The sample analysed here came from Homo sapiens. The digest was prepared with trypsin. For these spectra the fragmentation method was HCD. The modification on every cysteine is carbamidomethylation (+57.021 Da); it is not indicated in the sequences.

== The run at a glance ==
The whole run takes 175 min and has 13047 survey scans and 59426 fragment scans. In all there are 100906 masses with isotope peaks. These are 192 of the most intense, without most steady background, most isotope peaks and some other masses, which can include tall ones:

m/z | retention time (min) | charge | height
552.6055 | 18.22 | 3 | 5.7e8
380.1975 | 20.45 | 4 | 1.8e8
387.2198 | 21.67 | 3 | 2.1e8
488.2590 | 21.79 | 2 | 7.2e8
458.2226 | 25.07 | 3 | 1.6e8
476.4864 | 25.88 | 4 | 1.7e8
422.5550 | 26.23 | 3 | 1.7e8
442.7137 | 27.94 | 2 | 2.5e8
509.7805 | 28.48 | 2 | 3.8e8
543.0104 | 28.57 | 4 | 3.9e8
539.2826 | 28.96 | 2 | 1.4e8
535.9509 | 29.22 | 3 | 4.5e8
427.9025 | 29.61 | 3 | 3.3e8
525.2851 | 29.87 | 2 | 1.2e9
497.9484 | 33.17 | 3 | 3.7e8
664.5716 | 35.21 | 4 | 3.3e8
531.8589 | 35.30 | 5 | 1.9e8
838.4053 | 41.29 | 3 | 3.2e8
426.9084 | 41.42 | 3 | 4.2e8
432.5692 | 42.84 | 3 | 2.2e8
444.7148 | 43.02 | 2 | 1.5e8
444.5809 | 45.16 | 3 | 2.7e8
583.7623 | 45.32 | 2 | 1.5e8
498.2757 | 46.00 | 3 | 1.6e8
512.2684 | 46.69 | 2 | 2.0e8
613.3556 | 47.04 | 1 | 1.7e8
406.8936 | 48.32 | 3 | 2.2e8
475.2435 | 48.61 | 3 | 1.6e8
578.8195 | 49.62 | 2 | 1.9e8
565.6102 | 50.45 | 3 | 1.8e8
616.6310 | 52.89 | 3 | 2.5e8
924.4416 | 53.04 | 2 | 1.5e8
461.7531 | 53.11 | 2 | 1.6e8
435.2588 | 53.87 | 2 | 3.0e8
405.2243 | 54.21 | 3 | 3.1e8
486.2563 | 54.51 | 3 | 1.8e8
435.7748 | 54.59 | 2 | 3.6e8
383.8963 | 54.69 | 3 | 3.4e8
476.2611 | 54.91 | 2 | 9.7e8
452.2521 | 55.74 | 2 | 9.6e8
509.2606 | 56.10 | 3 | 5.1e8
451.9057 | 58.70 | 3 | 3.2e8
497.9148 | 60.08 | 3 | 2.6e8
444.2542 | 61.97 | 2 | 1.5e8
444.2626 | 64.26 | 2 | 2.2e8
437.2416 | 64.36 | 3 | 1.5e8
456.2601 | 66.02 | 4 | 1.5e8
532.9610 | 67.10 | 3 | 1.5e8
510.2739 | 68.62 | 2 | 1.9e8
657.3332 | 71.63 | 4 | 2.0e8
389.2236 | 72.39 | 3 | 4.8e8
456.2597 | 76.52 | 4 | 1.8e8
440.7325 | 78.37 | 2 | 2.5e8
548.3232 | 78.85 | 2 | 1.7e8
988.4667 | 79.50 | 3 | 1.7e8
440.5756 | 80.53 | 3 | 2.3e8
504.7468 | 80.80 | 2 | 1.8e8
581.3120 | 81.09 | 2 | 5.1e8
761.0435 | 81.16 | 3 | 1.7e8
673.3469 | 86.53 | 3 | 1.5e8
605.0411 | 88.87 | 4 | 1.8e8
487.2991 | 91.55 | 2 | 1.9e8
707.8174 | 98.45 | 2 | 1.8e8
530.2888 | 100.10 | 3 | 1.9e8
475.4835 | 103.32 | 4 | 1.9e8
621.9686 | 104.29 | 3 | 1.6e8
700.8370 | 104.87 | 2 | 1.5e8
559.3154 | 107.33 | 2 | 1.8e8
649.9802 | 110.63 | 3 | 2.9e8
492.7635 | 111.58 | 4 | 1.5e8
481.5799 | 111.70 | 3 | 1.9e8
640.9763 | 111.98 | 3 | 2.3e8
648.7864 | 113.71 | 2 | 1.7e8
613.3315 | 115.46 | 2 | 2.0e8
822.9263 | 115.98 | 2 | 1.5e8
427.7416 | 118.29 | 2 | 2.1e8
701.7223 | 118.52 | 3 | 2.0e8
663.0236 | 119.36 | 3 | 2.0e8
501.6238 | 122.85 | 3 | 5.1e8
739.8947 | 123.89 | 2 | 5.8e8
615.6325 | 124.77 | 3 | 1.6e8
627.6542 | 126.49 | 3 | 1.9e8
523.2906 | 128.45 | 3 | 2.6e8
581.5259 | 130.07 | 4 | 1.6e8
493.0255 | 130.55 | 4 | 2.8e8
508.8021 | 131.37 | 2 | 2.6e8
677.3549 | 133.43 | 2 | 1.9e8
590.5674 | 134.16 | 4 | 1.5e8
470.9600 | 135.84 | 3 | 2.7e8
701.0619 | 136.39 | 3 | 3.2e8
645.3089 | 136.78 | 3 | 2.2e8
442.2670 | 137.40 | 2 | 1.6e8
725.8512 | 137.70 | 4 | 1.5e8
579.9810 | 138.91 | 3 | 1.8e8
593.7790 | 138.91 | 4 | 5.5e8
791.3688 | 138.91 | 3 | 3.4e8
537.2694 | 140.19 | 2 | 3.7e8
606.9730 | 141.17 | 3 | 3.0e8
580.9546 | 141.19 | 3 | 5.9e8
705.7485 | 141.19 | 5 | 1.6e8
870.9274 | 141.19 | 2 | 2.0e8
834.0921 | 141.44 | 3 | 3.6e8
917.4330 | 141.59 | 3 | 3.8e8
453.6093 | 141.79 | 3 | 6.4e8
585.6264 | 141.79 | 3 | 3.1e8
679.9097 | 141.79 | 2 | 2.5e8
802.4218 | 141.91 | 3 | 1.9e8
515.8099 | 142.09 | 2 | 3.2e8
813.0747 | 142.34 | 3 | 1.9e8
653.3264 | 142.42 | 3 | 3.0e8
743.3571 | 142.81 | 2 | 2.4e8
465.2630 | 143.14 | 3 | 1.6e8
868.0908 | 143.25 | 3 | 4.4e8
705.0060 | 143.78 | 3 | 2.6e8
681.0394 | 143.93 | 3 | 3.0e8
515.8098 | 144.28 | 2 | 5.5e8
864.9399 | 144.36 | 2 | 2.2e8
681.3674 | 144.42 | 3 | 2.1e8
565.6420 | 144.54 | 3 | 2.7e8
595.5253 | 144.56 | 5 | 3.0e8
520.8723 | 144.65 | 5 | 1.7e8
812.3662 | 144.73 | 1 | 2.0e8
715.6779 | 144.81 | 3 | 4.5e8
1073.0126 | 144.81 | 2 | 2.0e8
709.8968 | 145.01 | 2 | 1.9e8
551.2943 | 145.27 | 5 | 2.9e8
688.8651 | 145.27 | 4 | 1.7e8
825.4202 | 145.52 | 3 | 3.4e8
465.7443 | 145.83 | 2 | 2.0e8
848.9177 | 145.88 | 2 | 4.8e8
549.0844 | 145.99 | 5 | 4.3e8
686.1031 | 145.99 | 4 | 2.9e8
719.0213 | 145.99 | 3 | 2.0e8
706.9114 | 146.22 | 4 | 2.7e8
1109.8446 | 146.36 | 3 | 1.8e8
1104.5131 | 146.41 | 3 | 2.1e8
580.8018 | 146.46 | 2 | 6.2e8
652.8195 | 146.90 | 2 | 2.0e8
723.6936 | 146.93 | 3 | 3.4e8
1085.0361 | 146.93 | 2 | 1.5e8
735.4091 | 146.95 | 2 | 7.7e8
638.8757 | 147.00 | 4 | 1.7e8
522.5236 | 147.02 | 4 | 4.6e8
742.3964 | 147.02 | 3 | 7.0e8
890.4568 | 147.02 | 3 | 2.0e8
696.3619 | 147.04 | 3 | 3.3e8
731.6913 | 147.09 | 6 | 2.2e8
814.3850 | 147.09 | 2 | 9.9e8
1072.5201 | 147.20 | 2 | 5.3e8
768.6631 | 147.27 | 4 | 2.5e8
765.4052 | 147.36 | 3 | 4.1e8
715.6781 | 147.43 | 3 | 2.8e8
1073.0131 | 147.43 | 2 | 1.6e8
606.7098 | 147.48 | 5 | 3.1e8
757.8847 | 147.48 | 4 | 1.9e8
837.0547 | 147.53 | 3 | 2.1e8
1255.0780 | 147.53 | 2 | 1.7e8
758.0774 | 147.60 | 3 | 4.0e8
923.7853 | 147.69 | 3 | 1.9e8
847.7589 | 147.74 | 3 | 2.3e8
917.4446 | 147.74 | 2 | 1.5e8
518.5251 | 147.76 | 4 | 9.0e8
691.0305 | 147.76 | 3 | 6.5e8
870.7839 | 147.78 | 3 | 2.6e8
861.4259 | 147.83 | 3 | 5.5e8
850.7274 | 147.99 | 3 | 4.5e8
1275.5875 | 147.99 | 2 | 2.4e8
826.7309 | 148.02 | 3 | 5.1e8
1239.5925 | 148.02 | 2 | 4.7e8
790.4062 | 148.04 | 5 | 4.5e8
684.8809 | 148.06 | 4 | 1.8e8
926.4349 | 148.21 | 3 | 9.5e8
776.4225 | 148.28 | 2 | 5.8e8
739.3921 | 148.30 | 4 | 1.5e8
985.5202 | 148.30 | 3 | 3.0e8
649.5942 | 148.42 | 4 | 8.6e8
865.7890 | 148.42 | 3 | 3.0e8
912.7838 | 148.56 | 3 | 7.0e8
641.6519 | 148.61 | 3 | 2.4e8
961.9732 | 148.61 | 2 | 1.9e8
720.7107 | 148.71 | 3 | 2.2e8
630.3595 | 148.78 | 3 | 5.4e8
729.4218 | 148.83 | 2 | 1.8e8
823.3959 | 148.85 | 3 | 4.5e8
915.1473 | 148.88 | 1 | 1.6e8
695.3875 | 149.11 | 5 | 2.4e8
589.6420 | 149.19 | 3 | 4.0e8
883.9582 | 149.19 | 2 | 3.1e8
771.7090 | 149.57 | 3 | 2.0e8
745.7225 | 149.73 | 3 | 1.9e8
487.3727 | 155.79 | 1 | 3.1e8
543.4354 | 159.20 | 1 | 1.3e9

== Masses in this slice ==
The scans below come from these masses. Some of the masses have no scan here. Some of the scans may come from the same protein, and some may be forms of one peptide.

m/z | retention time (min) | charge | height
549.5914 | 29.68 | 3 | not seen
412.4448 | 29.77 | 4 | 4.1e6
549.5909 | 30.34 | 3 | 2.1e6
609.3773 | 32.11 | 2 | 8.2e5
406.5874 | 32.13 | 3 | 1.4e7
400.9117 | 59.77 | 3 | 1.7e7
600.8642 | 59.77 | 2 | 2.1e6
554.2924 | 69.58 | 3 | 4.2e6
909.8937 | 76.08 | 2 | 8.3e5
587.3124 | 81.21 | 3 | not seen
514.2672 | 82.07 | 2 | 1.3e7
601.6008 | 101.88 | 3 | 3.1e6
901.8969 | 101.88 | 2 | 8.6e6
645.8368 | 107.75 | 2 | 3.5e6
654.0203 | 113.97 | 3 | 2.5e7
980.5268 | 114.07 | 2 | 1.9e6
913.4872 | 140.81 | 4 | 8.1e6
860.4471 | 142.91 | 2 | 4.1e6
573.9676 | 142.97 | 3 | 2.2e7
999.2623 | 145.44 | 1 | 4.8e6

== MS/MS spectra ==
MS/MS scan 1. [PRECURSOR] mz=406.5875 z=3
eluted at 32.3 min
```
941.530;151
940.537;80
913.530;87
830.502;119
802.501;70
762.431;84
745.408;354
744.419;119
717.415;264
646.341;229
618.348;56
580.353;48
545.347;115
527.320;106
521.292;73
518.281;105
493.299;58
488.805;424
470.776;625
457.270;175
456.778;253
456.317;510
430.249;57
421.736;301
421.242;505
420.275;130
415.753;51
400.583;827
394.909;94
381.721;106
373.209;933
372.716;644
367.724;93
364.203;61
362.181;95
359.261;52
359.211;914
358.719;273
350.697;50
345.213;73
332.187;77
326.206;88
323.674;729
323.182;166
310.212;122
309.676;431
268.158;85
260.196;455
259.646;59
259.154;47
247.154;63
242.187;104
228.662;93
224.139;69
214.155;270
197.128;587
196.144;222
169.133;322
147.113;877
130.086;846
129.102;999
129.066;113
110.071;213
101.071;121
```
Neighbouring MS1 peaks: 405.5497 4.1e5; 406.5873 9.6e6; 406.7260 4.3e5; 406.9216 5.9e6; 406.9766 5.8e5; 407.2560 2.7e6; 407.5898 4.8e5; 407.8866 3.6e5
Matches: {"QIHRQVPVLK": "99%"}
Source protein: 2-oxoglutarate dehydrogenase-like, mitochondrial (OGDHL, Q9ULD0)
Peak assignments: 101.071 (a1) | 110.071 (immonium H) | 129.102 (y1-H2O) | 130.086 (y1-NH3) | 147.113 (y1) | 169.133 (int VP-CO) | 197.128 (int VP) | 214.155 (a2) | 224.139 (b2-H2O) | 228.662 (y4^2) | 242.187 (y2-H2O) | 259.154 (b4-H2O^2) | 259.646 (b4-NH3^2) | 260.196 (y2) | 268.158 (b4^2) | 310.212 (int PVL) | 323.182 (b5-H2O^2) | 323.674 (b5-NH3^2) | 326.206 (y8^3) | 332.187 (b5^2) | 359.261 (y3) | 362.181 (b3-NH3) | 372.716 (b6-H2O^2) | 373.209 (b6-NH3^2) | 381.721 (b6^2) | 400.583 (precursor-H2O^3) | 420.275 (y7^2) | 421.242 (b7-H2O^2) | 421.736 (b7-NH3^2) | 430.249 (b7^2) | 456.317 (y4) | 470.776 (b8-H2O^2) | 488.805 (y8^2) | 518.281 (b4-NH3) | 521.292 (int HRQV) | 527.320 (b9-H2O^2) | 545.347 (y9^2) | 646.341 (b5-NH3) | 744.419 (b6-H2O) | 745.408 (b6-NH3) | 762.431 (b6) | 941.530 (b8-NH3)

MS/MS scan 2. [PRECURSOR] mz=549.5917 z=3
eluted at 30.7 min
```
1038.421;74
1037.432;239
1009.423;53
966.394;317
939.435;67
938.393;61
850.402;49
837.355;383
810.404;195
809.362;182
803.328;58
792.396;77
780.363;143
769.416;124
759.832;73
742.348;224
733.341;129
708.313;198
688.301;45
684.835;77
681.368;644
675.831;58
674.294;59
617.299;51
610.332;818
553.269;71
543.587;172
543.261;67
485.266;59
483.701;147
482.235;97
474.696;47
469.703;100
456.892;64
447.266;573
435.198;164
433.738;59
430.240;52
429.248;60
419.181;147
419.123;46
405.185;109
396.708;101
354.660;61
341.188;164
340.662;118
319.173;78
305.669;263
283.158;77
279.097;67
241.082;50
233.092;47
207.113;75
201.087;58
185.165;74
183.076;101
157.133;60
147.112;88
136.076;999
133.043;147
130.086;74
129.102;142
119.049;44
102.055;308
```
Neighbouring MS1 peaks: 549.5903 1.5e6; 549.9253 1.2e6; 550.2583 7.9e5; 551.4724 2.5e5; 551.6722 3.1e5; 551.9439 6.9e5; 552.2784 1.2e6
Matches: {"YDRICEEAYGRSK": "99%"}
Source protein: 2-oxoglutarate dehydrogenase-like, mitochondrial (OGDHL, Q9ULD0)
Peak assignments: 102.055 (immonium E) | 129.102 (y1-H2O) | 130.086 (y1-NH3) | 133.043 (immonium C(cam)) | 136.076 (immonium Y) | 147.112 (y1) | 183.076 (int EA-H2O) | 201.087 (int EA) | 279.097 (b2) | 305.669 (y5^2) | 341.188 (y6^2) | 354.660 (b5^2) | 419.123 (int CEE) | 419.181 (b6^2) | 430.240 (y4-NH3) | 435.198 (b3) | 447.266 (y4) | 456.892 (y11^3) | 474.696 (b7-H2O^2) | 483.701 (b7^2) | 543.587 (precursor-H2O^3) | 610.332 (y5) | 675.831 (y11-H2O^2) | 681.368 (y6) | 684.835 (y11^2) | 708.313 (b5) | 733.341 (y12-H2O^2) | 742.348 (y12^2) | 792.396 (y7-H2O) | 809.362 (a6) | 810.404 (y7) | 837.355 (b6) | 966.394 (b7) | 1037.432 (b8)

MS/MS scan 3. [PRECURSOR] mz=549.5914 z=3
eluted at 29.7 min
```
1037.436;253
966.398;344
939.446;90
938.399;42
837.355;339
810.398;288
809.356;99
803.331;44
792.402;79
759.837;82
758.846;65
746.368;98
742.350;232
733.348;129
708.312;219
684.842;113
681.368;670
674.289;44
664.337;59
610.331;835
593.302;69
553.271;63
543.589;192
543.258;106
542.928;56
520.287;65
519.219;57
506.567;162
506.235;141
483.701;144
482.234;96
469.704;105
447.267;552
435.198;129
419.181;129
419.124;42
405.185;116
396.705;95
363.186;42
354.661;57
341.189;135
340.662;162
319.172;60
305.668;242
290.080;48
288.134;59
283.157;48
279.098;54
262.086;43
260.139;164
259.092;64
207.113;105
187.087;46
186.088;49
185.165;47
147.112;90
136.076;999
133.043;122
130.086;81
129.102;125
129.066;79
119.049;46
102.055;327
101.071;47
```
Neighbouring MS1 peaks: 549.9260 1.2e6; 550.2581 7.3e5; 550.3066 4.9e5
Same precursor as scan 2. The peaks in common include that scan's y1, y4, y5, y5^2, y6, y6^2, y11^2 and y12^2.
Matches: {"YDRICEEAYGRSK": "99%"}
Source protein: 2-oxoglutarate dehydrogenase-like, mitochondrial (OGDHL, Q9ULD0)
Peak assignments: 102.055 (immonium E) | 129.102 (y1-H2O) | 130.086 (y1-NH3) | 133.043 (immonium C(cam)) | 136.076 (immonium Y) | 147.112 (y1) | 259.092 (int EE) | 262.086 (int CE-CO) | 279.098 (b2) | 290.080 (int CE) | 305.668 (y5^2) | 341.189 (y6^2) | 354.661 (b5^2) | 396.705 (y7-H2O^2) | 419.124 (int CEE) | 419.181 (b6^2) | 435.198 (b3) | 447.267 (y4) | 483.701 (b7^2) | 519.219 (b8^2) | 543.589 (precursor-H2O^3) | 593.302 (y5-NH3) | 610.331 (y5) | 664.337 (y6-NH3) | 681.368 (y6) | 684.842 (y11^2) | 708.312 (b5) | 733.348 (y12-H2O^2) | 742.350 (y12^2) | 792.402 (y7-H2O) | 809.356 (a6) | 837.355 (b6) | 938.399 (a7) | 939.446 (y8) | 966.398 (b7) | 1037.436 (b8)

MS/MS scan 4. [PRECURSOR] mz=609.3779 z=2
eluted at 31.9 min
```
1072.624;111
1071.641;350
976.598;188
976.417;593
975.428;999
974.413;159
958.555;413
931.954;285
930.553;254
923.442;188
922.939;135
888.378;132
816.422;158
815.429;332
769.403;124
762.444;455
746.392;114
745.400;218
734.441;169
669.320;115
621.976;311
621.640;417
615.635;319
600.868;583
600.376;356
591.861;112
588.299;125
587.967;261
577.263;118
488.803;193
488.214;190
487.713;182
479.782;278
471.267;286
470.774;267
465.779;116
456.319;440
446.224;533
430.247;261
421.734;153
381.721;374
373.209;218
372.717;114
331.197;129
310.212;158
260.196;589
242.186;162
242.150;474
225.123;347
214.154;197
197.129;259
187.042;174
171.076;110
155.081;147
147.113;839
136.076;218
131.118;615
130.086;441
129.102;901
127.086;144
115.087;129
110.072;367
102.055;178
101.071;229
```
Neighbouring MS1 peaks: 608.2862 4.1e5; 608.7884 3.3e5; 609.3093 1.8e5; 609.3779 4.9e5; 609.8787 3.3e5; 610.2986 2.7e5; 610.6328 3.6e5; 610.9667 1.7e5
Same neutral mass as scan 1, in a different charge state and at about the same time. Shared peaks include scan 1's b6^2, b7^2, y1, y2, y4 and y8^2.
Matches: {"QIHRQVPVLK": "95%"}
Source protein: 2-oxoglutarate dehydrogenase-like, mitochondrial (OGDHL, Q9ULD0)
Peak assignments: 101.071 (a1) | 110.072 (immonium H) | 129.102 (y1-H2O) | 130.086 (y1-NH3) | 147.113 (y1) | 197.129 (int VP) | 214.154 (a2) | 225.123 (b2-NH3) | 242.150 (b2) | 242.186 (y2-H2O) | 260.196 (y2) | 310.212 (int PVL) | 372.717 (b6-H2O^2) | 373.209 (b6-NH3^2) | 381.721 (b6^2) | 421.734 (b7-NH3^2) | 430.247 (b7^2) | 456.319 (y4) | 470.774 (b8-H2O^2) | 471.267 (b8-NH3^2) | 479.782 (b8^2) | 488.803 (y8^2) | 600.376 (precursor-H2O^2) | 600.868 (precursor-NH3^2) | 958.555 (b8) | 976.598 (y8) | 1071.641 (b9)

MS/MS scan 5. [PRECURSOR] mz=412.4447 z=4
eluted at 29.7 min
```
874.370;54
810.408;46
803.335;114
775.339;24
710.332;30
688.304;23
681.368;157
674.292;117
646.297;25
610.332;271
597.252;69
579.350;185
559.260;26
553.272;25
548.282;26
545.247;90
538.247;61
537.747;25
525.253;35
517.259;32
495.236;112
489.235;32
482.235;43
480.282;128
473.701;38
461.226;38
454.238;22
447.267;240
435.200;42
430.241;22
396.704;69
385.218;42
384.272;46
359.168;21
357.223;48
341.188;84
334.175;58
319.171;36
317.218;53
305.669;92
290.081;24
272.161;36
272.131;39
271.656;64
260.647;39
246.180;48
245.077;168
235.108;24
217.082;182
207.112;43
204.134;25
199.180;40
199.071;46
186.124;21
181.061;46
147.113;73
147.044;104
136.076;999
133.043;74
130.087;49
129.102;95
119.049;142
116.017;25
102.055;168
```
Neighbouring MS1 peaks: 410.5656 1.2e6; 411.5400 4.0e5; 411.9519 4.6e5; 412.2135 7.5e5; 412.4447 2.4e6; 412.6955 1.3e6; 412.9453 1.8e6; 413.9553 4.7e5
The same neutral mass as scan 3, in a different charge state and at about the same time. Recurring here: scan 3's b3, y1, y4, y5, y5^2, y6 and y6^2.
Matches: {"YDRICEEAYGRSK": "99%"}
Source protein: 2-oxoglutarate dehydrogenase-like, mitochondrial (OGDHL, Q9ULD0)
Peak assignments: 102.055 (immonium E) | 129.102 (y1-H2O) | 130.087 (y1-NH3) | 133.043 (immonium C(cam)) | 136.076 (immonium Y) | 147.113 (y1) | 207.112 (int AY-CO) | 235.108 (int AY) | 290.081 (int CE) | 305.669 (y5^2) | 341.188 (y6^2) | 385.218 (int DRI) | 396.704 (y7-H2O^2) | 430.241 (y4-NH3) | 435.200 (b3) | 447.267 (y4) | 461.226 (y8-H2O^2) | 495.236 (y12^3) | 545.247 (int DRIC) | 548.282 (b4) | 610.332 (y5) | 681.368 (y6) | 810.408 (y7)

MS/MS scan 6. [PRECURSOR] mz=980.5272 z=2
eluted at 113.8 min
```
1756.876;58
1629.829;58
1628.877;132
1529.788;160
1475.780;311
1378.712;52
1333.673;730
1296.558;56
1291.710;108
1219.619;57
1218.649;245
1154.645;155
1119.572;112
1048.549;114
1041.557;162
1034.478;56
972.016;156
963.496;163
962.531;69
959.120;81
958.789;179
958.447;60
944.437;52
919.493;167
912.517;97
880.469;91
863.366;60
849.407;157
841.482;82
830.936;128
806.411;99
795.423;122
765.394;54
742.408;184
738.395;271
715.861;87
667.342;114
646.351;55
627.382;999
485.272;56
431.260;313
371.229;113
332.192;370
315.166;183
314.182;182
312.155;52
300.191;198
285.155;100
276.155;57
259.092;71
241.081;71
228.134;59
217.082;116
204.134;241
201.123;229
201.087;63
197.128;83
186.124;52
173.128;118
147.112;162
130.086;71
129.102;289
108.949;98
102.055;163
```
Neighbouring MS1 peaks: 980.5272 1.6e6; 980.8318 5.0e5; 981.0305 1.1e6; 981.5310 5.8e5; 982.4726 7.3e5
Matches: {"SLVANPSHLEAVDPVVQGK": "99%"}
Source protein: 2-oxoglutarate dehydrogenase-like, mitochondrial (OGDHL, Q9ULD0)
Peak assignments: 102.055 (immonium E) | 129.102 (y1-H2O) | 130.086 (y1-NH3) | 147.112 (y1) | 173.128 (a2) | 186.124 (y2-H2O) | 197.128 (int PV) | 201.087 (int EA) | 201.123 (b2) | 204.134 (y2) | 228.134 (int VQ) | 285.155 (int VAN) | 300.191 (b3) | 312.155 (int VDP) | 314.182 (y3-H2O) | 315.166 (y3-NH3) | 332.192 (y3) | 371.229 (b4) | 431.260 (y4) | 485.272 (b5) | 627.382 (y6) | 646.351 (y12^2) | 667.342 (b13^2) | 715.861 (b14^2) | 738.395 (y14^2) | 742.408 (y7) | 765.394 (b15^2) | 795.423 (y15^2) | 806.411 (b8) | 830.936 (y16^2) | 841.482 (y8) | 880.469 (y17^2) | 912.517 (y9) | 919.493 (b9) | 972.016 (precursor-NH3^2) | 1041.557 (y10) | 1048.549 (b10) | 1119.572 (b11) | 1154.645 (y11) | 1218.649 (b12) | 1291.710 (y12) | 1333.673 (b13) | 1378.712 (y13) | 1475.780 (y14) | 1529.788 (b15) | 1628.877 (b16)

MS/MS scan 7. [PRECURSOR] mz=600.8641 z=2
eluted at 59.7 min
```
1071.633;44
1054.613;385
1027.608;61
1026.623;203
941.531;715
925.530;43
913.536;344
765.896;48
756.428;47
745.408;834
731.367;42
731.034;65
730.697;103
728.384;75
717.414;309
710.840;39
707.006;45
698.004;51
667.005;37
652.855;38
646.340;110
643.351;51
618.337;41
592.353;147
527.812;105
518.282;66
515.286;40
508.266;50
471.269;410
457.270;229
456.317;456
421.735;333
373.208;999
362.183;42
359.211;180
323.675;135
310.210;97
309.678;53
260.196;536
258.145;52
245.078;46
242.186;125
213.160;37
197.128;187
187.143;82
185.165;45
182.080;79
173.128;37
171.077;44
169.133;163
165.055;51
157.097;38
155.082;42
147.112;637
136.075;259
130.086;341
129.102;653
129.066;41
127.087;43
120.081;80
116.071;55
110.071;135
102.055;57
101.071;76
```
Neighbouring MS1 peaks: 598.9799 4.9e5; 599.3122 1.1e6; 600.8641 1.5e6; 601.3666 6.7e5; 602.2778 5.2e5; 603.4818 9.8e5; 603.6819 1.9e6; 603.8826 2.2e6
Relative to scan 1, the neutral mass is about 17.03 Da lighter. Shared peaks include scan 1's y1, y2 and y4. Moved by the same mass, divided by the ion's charge: that scan's b5^2 to 323.675, b6 to 745.408, b6^2 to 373.208, b7^2 to 421.735.
Matches: {"(pyro)-QIHRQVPVLK": "99%"}
Source protein: 2-oxoglutarate dehydrogenase-like, mitochondrial (OGDHL, Q9ULD0)
Peak assignments: 101.071 (immonium Q) | 110.071 (immonium H) | 129.102 (y1-H2O) | 130.086 (y1-NH3) | 147.112 (y1) | 185.165 (int VL-CO) | 197.128 (a2) | 213.160 (int VL) | 242.186 (y2-H2O) | 260.196 (y2) | 310.210 (int PVL) | 323.675 (b5^2) | 362.183 (b3) | 373.208 (b6^2) | 421.735 (b7^2) | 456.317 (y4) | 471.269 (b8^2) | 518.282 (b4) | 527.812 (b9^2) | 592.353 (precursor-NH3^2) | 646.340 (b5) | 717.414 (a6) | 728.384 (b6-NH3) | 745.408 (b6) | 913.536 (a8) | 941.531 (b8) | 1026.623 (a9) | 1054.613 (b9)

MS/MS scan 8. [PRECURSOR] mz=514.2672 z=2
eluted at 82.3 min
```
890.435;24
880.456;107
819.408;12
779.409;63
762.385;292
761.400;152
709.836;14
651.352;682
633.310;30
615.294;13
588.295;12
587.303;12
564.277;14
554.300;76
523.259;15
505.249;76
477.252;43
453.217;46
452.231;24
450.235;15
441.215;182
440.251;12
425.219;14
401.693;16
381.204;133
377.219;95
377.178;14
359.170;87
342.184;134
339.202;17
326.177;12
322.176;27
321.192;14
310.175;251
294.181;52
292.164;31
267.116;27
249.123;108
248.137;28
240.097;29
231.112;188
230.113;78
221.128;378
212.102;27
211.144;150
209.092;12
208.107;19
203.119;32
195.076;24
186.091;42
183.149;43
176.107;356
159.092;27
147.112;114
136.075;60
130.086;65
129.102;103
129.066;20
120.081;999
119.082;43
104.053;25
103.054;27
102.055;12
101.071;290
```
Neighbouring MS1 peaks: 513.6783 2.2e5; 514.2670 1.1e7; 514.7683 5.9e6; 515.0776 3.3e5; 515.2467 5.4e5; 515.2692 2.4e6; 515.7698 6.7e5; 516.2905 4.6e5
Matches: {"FTQPLMYK": "99%"}
Source protein: 2-oxoglutarate dehydrogenase-like, mitochondrial (OGDHL, Q9ULD0) (or a close relative)
Peak assignments: 101.071 (immonium Q) | 104.053 (immonium M) | 120.081 (immonium F) | 129.102 (y1-H2O) | 130.086 (y1-NH3) | 136.075 (immonium Y) | 147.112 (y1) | 183.149 (int PL-CO) | 211.144 (int PL) | 212.102 (int TQ-H2O) | 221.128 (a2) | 230.113 (int TQ) | 231.112 (b2-H2O) | 249.123 (b2) | 292.164 (y2-H2O) | 310.175 (y2) | 326.177 (y5^2) | 339.202 (int QPL) | 342.184 (int PLM) | 359.170 (b3-H2O) | 377.178 (b3) | 440.251 (int TQPL) | 441.215 (y3) | 505.249 (int PLMY) | 554.300 (y4) | 651.352 (y5) | 762.385 (y6-NH3) | 779.409 (y6) | 880.456 (y7)

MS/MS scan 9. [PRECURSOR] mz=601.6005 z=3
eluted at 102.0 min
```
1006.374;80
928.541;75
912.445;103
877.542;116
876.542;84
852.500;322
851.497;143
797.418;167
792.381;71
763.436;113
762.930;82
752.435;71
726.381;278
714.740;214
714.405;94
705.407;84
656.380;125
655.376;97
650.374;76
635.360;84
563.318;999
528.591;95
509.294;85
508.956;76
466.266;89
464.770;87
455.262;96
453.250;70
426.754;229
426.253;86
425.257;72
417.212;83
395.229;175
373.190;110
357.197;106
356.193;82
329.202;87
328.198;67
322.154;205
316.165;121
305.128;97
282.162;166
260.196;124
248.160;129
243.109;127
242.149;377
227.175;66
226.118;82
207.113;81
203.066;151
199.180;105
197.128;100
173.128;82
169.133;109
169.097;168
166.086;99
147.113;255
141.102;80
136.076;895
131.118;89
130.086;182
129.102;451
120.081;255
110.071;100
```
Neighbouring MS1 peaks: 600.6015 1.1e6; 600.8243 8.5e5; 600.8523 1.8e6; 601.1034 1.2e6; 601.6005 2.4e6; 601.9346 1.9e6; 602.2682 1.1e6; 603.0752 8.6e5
Matches: {"LQMSNDDSDAYPAFTK": "99%"}
Source protein: 2-oxoglutarate dehydrogenase-like, mitochondrial (OGDHL, Q9ULD0)
Peak assignments: 120.081 (immonium F) | 129.102 (y1-H2O) | 130.086 (y1-NH3) | 136.076 (immonium Y) | 141.102 (int PA-CO) | 147.113 (y1) | 169.097 (int PA) | 203.066 (int DS) | 242.149 (b2) | 248.160 (y2) | 282.162 (y5^2) | 316.165 (int PAF) | 373.190 (b3) | 395.229 (y3) | 417.212 (int PAFT) | 466.266 (y4) | 563.318 (y5) | 726.381 (y6) | 797.418 (y7) | 912.445 (y8) | 1006.374 (b9)

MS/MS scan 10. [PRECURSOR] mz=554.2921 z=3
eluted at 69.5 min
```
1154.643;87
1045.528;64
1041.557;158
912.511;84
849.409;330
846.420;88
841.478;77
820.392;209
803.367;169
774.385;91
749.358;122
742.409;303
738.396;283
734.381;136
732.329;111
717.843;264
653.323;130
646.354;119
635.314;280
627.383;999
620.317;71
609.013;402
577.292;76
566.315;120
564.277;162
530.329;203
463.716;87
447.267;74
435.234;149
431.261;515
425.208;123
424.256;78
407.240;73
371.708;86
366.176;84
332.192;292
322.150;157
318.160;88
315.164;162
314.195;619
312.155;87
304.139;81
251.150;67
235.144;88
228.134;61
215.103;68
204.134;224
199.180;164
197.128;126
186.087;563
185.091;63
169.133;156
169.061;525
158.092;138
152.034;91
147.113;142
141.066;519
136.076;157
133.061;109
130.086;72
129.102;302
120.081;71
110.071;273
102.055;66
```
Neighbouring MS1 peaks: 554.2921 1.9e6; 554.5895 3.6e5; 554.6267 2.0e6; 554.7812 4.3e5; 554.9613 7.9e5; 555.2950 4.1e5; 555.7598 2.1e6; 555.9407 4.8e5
Relative to scan 6, the neutral mass is about 299.19 Da lighter. The peaks in common include scan 6's y6, y7, y8, y9, y10, y11, y12^2 and y14^2. Shifted by that mass: that scan's b5 to 186.087 (b2 here), b9 to 620.317 (b6 here), b10 to 749.358 (b7 here), b11 to 820.392 (b8 here).
Matches: {"ANPSHLEAVDPVVQGK": "99%"}
Source protein: 2-oxoglutarate dehydrogenase-like, mitochondrial (OGDHL, Q9ULD0)
Peak assignments: 102.055 (immonium E) | 110.071 (immonium H) | 129.102 (y1-H2O) | 130.086 (y1-NH3) | 147.113 (y1) | 158.092 (a2) | 169.061 (b2-NH3) | 169.133 (int PV-CO) | 185.091 (int PS) | 186.087 (b2) | 197.128 (int PV) | 204.134 (y2) | 215.103 (int VD) | 228.134 (int VQ) | 251.150 (int HL) | 304.139 (int PSH-H2O) | 312.155 (int VDP) | 314.195 (y6^2) | 315.164 (y3-NH3) | 322.150 (int PSH) | 332.192 (y3) | 366.176 (b7-H2O^2) | 371.708 (y7^2) | 424.256 (int PVVQ) | 431.261 (y4) | 435.234 (int PSHL) | 530.329 (y5) | 564.277 (int PSHLE) | 620.317 (b6) | 627.383 (y6) | 635.314 (int PSHLEA) | 646.354 (y12^2) | 732.329 (b7-NH3) | 738.396 (y14^2) | 742.409 (y7) | 749.358 (b7) | 803.367 (b8-NH3) | 820.392 (b8) | 841.478 (y8) | 912.511 (y9) | 1041.557 (y10) | 1154.643 (y11)

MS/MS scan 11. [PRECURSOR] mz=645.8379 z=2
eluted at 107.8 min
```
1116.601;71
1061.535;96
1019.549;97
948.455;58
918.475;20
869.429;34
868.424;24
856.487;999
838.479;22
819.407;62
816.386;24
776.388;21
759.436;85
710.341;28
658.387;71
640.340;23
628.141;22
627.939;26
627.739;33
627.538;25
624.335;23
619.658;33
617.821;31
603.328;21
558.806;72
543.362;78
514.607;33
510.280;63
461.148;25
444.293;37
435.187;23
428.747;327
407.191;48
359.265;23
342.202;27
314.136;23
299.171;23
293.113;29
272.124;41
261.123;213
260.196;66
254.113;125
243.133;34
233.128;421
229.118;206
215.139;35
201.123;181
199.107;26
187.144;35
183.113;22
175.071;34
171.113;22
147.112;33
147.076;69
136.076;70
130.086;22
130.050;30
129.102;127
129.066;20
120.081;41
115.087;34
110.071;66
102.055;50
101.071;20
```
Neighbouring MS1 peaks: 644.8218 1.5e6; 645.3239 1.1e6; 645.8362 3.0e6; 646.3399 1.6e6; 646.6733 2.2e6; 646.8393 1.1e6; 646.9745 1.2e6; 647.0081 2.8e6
Matches: {"SSPYPTDVARVV": "99%"}
Source protein: 2-oxoglutarate dehydrogenase-like, mitochondrial (OGDHL, Q9ULD0) (or a close relative)
Peak assignments: 136.076 (immonium Y) | 147.076 (a2) | 171.113 (int VA) | 175.071 (b2) | 199.107 (int PT) | 233.128 (int PY-CO) | 254.113 (b3-H2O) | 261.123 (int PY) | 272.124 (b3) | 314.136 (int PTD) | 407.191 (a4) | 428.747 (y8^2) | 435.187 (b4) | 444.293 (y4) | 510.280 (y9^2) | 543.362 (y5) | 558.806 (y10^2) | 640.340 (int PTDVAR) | 658.387 (y6) | 759.436 (y7) | 838.479 (y8-H2O) | 856.487 (y8) | 1019.549 (y9) | 1116.601 (y10)

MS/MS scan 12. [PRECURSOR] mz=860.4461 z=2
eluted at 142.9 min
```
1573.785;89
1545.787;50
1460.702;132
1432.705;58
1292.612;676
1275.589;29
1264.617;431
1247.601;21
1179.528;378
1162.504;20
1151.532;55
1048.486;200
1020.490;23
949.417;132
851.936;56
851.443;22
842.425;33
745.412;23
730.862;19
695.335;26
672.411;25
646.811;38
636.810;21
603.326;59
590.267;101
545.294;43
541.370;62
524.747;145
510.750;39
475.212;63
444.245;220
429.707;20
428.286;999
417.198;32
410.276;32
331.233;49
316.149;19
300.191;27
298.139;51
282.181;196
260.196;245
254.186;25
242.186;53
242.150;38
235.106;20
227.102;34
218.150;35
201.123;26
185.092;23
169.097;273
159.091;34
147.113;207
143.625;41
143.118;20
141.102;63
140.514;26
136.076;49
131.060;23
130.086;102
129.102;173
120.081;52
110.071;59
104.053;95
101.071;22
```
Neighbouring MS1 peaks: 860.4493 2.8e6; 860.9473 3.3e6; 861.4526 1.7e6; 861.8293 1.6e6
Matches: {"RFGLEGCEVMIPALK": "99%"}
Source protein: 2-oxoglutarate dehydrogenase-like, mitochondrial (OGDHL, Q9ULD0)
Peak assignments: 104.053 (immonium M) | 120.081 (immonium F) | 129.102 (y1-H2O) | 130.086 (y1-NH3) | 141.102 (int PA-CO) | 147.113 (y1) | 169.097 (int PA) | 242.186 (y2-H2O) | 260.196 (y2) | 282.181 (int IPA) | 331.233 (y3) | 410.276 (y4-H2O) | 428.286 (y4) | 475.212 (b8^2) | 524.747 (b9^2) | 541.370 (y5) | 590.267 (b10^2) | 603.326 (b5) | 646.811 (b11^2) | 672.411 (y6) | 695.335 (b12^2) | 851.443 (precursor-H2O^2) | 851.936 (precursor-NH3^2) | 949.417 (b8) | 1020.490 (a9) | 1048.486 (b9) | 1151.532 (a10) | 1162.504 (b10-NH3) | 1179.528 (b10) | 1264.617 (a11) | 1275.589 (b11-NH3) | 1292.612 (b11) | 1432.705 (a13) | 1460.702 (b13) | 1545.787 (y14-H2O) | 1573.785 (b14)

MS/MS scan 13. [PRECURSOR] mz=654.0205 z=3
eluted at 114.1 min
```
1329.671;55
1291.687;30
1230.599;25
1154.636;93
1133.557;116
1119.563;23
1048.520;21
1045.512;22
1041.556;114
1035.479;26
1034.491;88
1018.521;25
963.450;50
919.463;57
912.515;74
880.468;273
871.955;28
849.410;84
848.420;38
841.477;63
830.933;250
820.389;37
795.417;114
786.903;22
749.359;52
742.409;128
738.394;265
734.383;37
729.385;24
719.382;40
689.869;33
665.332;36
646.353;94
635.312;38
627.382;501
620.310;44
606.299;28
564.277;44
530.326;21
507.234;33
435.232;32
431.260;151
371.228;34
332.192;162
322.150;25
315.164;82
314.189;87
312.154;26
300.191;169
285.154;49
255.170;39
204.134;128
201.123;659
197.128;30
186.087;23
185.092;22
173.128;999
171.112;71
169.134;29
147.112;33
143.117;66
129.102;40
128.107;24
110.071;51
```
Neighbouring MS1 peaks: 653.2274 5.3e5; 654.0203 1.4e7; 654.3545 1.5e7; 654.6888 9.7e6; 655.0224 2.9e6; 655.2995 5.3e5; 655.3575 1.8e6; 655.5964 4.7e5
The same neutral mass as scan 6, at another charge and at about the same time. The peaks in common include scan 6's y10, y11, y12, y12^2, y14^2, y15^2, y16^2 and y17^2.
Matches: {"SLVANPSHLEAVDPVVQGK": "99%"}
Source protein: 2-oxoglutarate dehydrogenase-like, mitochondrial (OGDHL, Q9ULD0)
Peak assignments: 110.071 (immonium H) | 129.102 (y1-H2O) | 143.117 (int VA-CO) | 147.112 (y1) | 169.134 (int PV-CO) | 171.112 (int VA) | 173.128 (a2) | 185.092 (int PS) | 186.087 (int AN) | 197.128 (int PV) | 201.123 (b2) | 204.134 (y2) | 285.154 (int VAN) | 300.191 (b3) | 312.154 (int VDP) | 315.164 (y3-NH3) | 322.150 (int PSH) | 332.192 (y3) | 371.228 (b4) | 431.260 (y4) | 435.232 (int PSHL) | 530.326 (y5) | 564.277 (int PSHLE) | 627.382 (y6) | 635.312 (int PSHLEA) | 646.353 (y12^2) | 689.869 (y13^2) | 729.385 (y14-H2O^2) | 738.394 (y14^2) | 742.409 (y7) | 786.903 (y15-NH3^2) | 795.417 (y15^2) | 830.933 (y16^2) | 841.477 (y8) | 871.955 (y17-NH3^2) | 880.468 (y17^2) | 912.515 (y9) | 1041.556 (y10) | 1154.636 (y11) | 1291.687 (y12)

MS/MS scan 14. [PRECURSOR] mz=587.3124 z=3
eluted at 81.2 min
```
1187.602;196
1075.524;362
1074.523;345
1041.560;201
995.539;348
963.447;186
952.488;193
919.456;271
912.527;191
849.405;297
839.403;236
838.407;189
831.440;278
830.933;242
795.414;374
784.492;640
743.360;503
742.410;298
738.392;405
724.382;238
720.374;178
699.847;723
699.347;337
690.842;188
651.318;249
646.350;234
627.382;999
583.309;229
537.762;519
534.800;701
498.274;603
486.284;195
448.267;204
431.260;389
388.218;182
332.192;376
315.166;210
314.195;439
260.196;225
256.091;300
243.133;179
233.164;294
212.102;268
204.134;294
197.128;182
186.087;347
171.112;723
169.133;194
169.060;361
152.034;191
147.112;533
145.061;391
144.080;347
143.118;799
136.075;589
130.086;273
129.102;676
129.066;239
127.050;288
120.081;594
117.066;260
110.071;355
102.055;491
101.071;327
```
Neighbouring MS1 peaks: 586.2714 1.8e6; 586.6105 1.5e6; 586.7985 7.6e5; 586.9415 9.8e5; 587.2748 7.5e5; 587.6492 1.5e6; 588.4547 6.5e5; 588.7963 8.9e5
Relative to scan 10, this peptide measures about 99.06 Da heavier. Shared peaks include scan 10's y4, y6, y6^2, y7, y9, y10, y12^2 and y14^2. Moved by the same mass: that scan's b8 to 919.456 (b9 here).
Matches: {"VANPSHLEAVDPVVQGK": "99%"}
Source protein: 2-oxoglutarate dehydrogenase-like, mitochondrial (OGDHL, Q9ULD0)
Peak assignments: 101.071 (immonium Q) | 102.055 (immonium E) | 110.071 (immonium H) | 129.102 (y1-H2O) | 130.086 (y1-NH3) | 143.118 (a2) | 147.112 (y1) | 171.112 (b2) | 204.134 (y2) | 314.195 (y6^2) | 315.166 (y3-NH3) | 332.192 (y3) | 431.260 (y4) | 627.382 (y6) | 646.350 (y12^2) | 738.392 (y14^2) | 742.410 (y7) | 795.414 (y15^2) | 830.933 (y16^2) | 831.440 (y16^2+i) | 912.527 (y9) | 919.456 (b9) | 1041.560 (y10)

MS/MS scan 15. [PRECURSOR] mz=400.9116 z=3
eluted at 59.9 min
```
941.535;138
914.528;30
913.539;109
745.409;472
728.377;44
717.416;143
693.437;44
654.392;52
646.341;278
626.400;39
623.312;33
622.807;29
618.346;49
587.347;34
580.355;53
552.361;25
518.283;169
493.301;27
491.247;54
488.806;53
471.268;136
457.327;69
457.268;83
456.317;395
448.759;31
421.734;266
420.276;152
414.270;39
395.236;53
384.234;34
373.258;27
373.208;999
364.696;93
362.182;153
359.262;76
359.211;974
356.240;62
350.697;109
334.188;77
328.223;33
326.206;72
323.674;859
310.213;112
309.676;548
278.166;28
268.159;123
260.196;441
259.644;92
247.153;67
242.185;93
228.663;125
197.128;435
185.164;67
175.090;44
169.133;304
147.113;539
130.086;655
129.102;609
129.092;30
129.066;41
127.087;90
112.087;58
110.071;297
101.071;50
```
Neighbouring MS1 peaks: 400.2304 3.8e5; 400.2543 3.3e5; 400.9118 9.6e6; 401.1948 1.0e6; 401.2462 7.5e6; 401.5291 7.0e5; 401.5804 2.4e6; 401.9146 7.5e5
The same neutral mass as scan 7, in a different charge state and at about the same time. Recurring here: that scan's b6, b6^2, b7^2, b8, b8^2, y1, y2 and y4.
Matches: {"(pyro)-QIHRQVPVLK": "99%"}
Source protein: 2-oxoglutarate dehydrogenase-like, mitochondrial (OGDHL, Q9ULD0)
Peak assignments: 101.071 (immonium Q) | 110.071 (immonium H) | 112.087 (immonium R-NH3) | 129.102 (y1-H2O) | 130.086 (y1-NH3) | 147.113 (y1) | 197.128 (a2) | 228.663 (y4^2) | 242.185 (y2-H2O) | 259.644 (b4^2) | 260.196 (y2) | 310.213 (int PVL) | 323.674 (b5^2) | 326.206 (y8^3) | 334.188 (a3) | 359.262 (y3) | 362.182 (b3) | 364.696 (b6-NH3^2) | 373.208 (b6^2) | 384.234 (int RQV) | 395.236 (precursor-NH3^3) | 420.276 (y7^2) | 421.734 (b7^2) | 456.317 (y4) | 471.268 (b8^2) | 488.806 (y8^2) | 518.283 (b4) | 618.346 (a5) | 646.341 (b5) | 717.416 (a6) | 728.377 (b6-NH3) | 745.409 (b6) | 913.539 (a8) | 941.535 (b8)

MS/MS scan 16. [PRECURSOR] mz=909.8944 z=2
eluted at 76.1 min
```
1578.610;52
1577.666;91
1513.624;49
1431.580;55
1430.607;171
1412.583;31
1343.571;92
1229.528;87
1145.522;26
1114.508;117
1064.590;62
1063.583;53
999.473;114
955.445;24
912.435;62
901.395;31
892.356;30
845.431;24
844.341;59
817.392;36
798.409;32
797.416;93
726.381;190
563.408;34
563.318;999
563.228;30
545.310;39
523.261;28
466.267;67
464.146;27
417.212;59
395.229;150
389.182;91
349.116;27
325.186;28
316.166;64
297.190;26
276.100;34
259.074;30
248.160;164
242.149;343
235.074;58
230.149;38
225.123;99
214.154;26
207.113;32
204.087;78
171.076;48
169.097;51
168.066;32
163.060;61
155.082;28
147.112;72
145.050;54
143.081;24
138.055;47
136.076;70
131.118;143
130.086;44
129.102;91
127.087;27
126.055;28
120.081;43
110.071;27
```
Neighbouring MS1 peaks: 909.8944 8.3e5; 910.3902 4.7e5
Relative to scan 9, the neutral mass is about 15.99 Da heavier. Shared peaks include scan 9's y1, y2, y3, y4, y5, y6, y7 and y8. Shifted by that mass: that scan's b3 to 389.182.
Matches: {"LQM(ox)SNDDSDAYPAFTK": "99%"}
Source protein: 2-oxoglutarate dehydrogenase-like, mitochondrial (OGDHL, Q9ULD0)
Peak assignments: 120.081 (immonium F) | 129.102 (y1-H2O) | 130.086 (y1-NH3) | 136.076 (immonium Y) | 147.112 (y1) | 169.097 (int PA) | 214.154 (a2) | 225.123 (b2-NH3) | 230.149 (y2-H2O) | 235.074 (int M(ox)S) | 242.149 (b2) | 248.160 (y2) | 276.100 (int QM(ox)) | 316.166 (int PAF) | 325.186 (b3-CH4SO) | 349.116 (int M(ox)SN) | 389.182 (b3) | 395.229 (y3) | 417.212 (int PAFT) | 464.146 (int M(ox)SND) | 466.267 (y4) | 545.310 (y5-H2O) | 563.318 (y5) | 726.381 (y6) | 797.416 (y7) | 844.341 (y15-H2O^2) | 912.435 (y8) | 999.473 (y9) | 1114.508 (y10) | 1229.528 (y11) | 1343.571 (y12) | 1412.583 (y13-H2O) | 1430.607 (y13)

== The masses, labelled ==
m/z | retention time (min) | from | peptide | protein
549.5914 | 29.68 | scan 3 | YDRICEEAYGRSK | OGDHL
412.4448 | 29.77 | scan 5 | YDRICEEAYGRSK | OGDHL
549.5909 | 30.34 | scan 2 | YDRICEEAYGRSK | OGDHL
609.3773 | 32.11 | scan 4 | QIHRQVPVLK | OGDHL
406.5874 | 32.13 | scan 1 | QIHRQVPVLK | OGDHL
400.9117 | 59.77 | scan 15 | (pyro)-QIHRQVPVLK | OGDHL
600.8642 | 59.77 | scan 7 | (pyro)-QIHRQVPVLK | OGDHL
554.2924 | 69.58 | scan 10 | ANPSHLEAVDPVVQGK | OGDHL
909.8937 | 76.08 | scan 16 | LQM(ox)SNDDSDAYPAFTK | OGDHL
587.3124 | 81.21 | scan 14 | VANPSHLEAVDPVVQGK | OGDHL
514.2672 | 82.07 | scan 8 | FTQPLMYK | OGDHL (or a close relative)
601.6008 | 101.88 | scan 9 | LQMSNDDSDAYPAFTK | OGDHL
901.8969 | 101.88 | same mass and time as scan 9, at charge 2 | LQMSNDDSDAYPAFTK | OGDHL
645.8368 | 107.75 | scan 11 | SSPYPTDVARVV | OGDHL (or a close relative)
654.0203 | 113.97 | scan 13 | SLVANPSHLEAVDPVVQGK | OGDHL
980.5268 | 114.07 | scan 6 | SLVANPSHLEAVDPVVQGK | OGDHL
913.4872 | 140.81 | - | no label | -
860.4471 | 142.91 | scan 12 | RFGLEGCEVMIPALK | OGDHL
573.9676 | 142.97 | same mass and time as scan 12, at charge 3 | RFGLEGCEVMIPALK | OGDHL
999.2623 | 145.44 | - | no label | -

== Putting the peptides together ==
- Scans 1, 2, 3, 4, 5, 6, 7, 8, 9, 10, 11, 12, 13, 14, 15 and 16: 9 peptides of 2-oxoglutarate dehydrogenase-like, mitochondrial (OGDHL, Q9ULD0). These scans cover residues 264-278, 356-374, 444-455, 508-525, 549-561 and 786-801 of its 1010 residues. 2 of the peptides could also come from a close relative.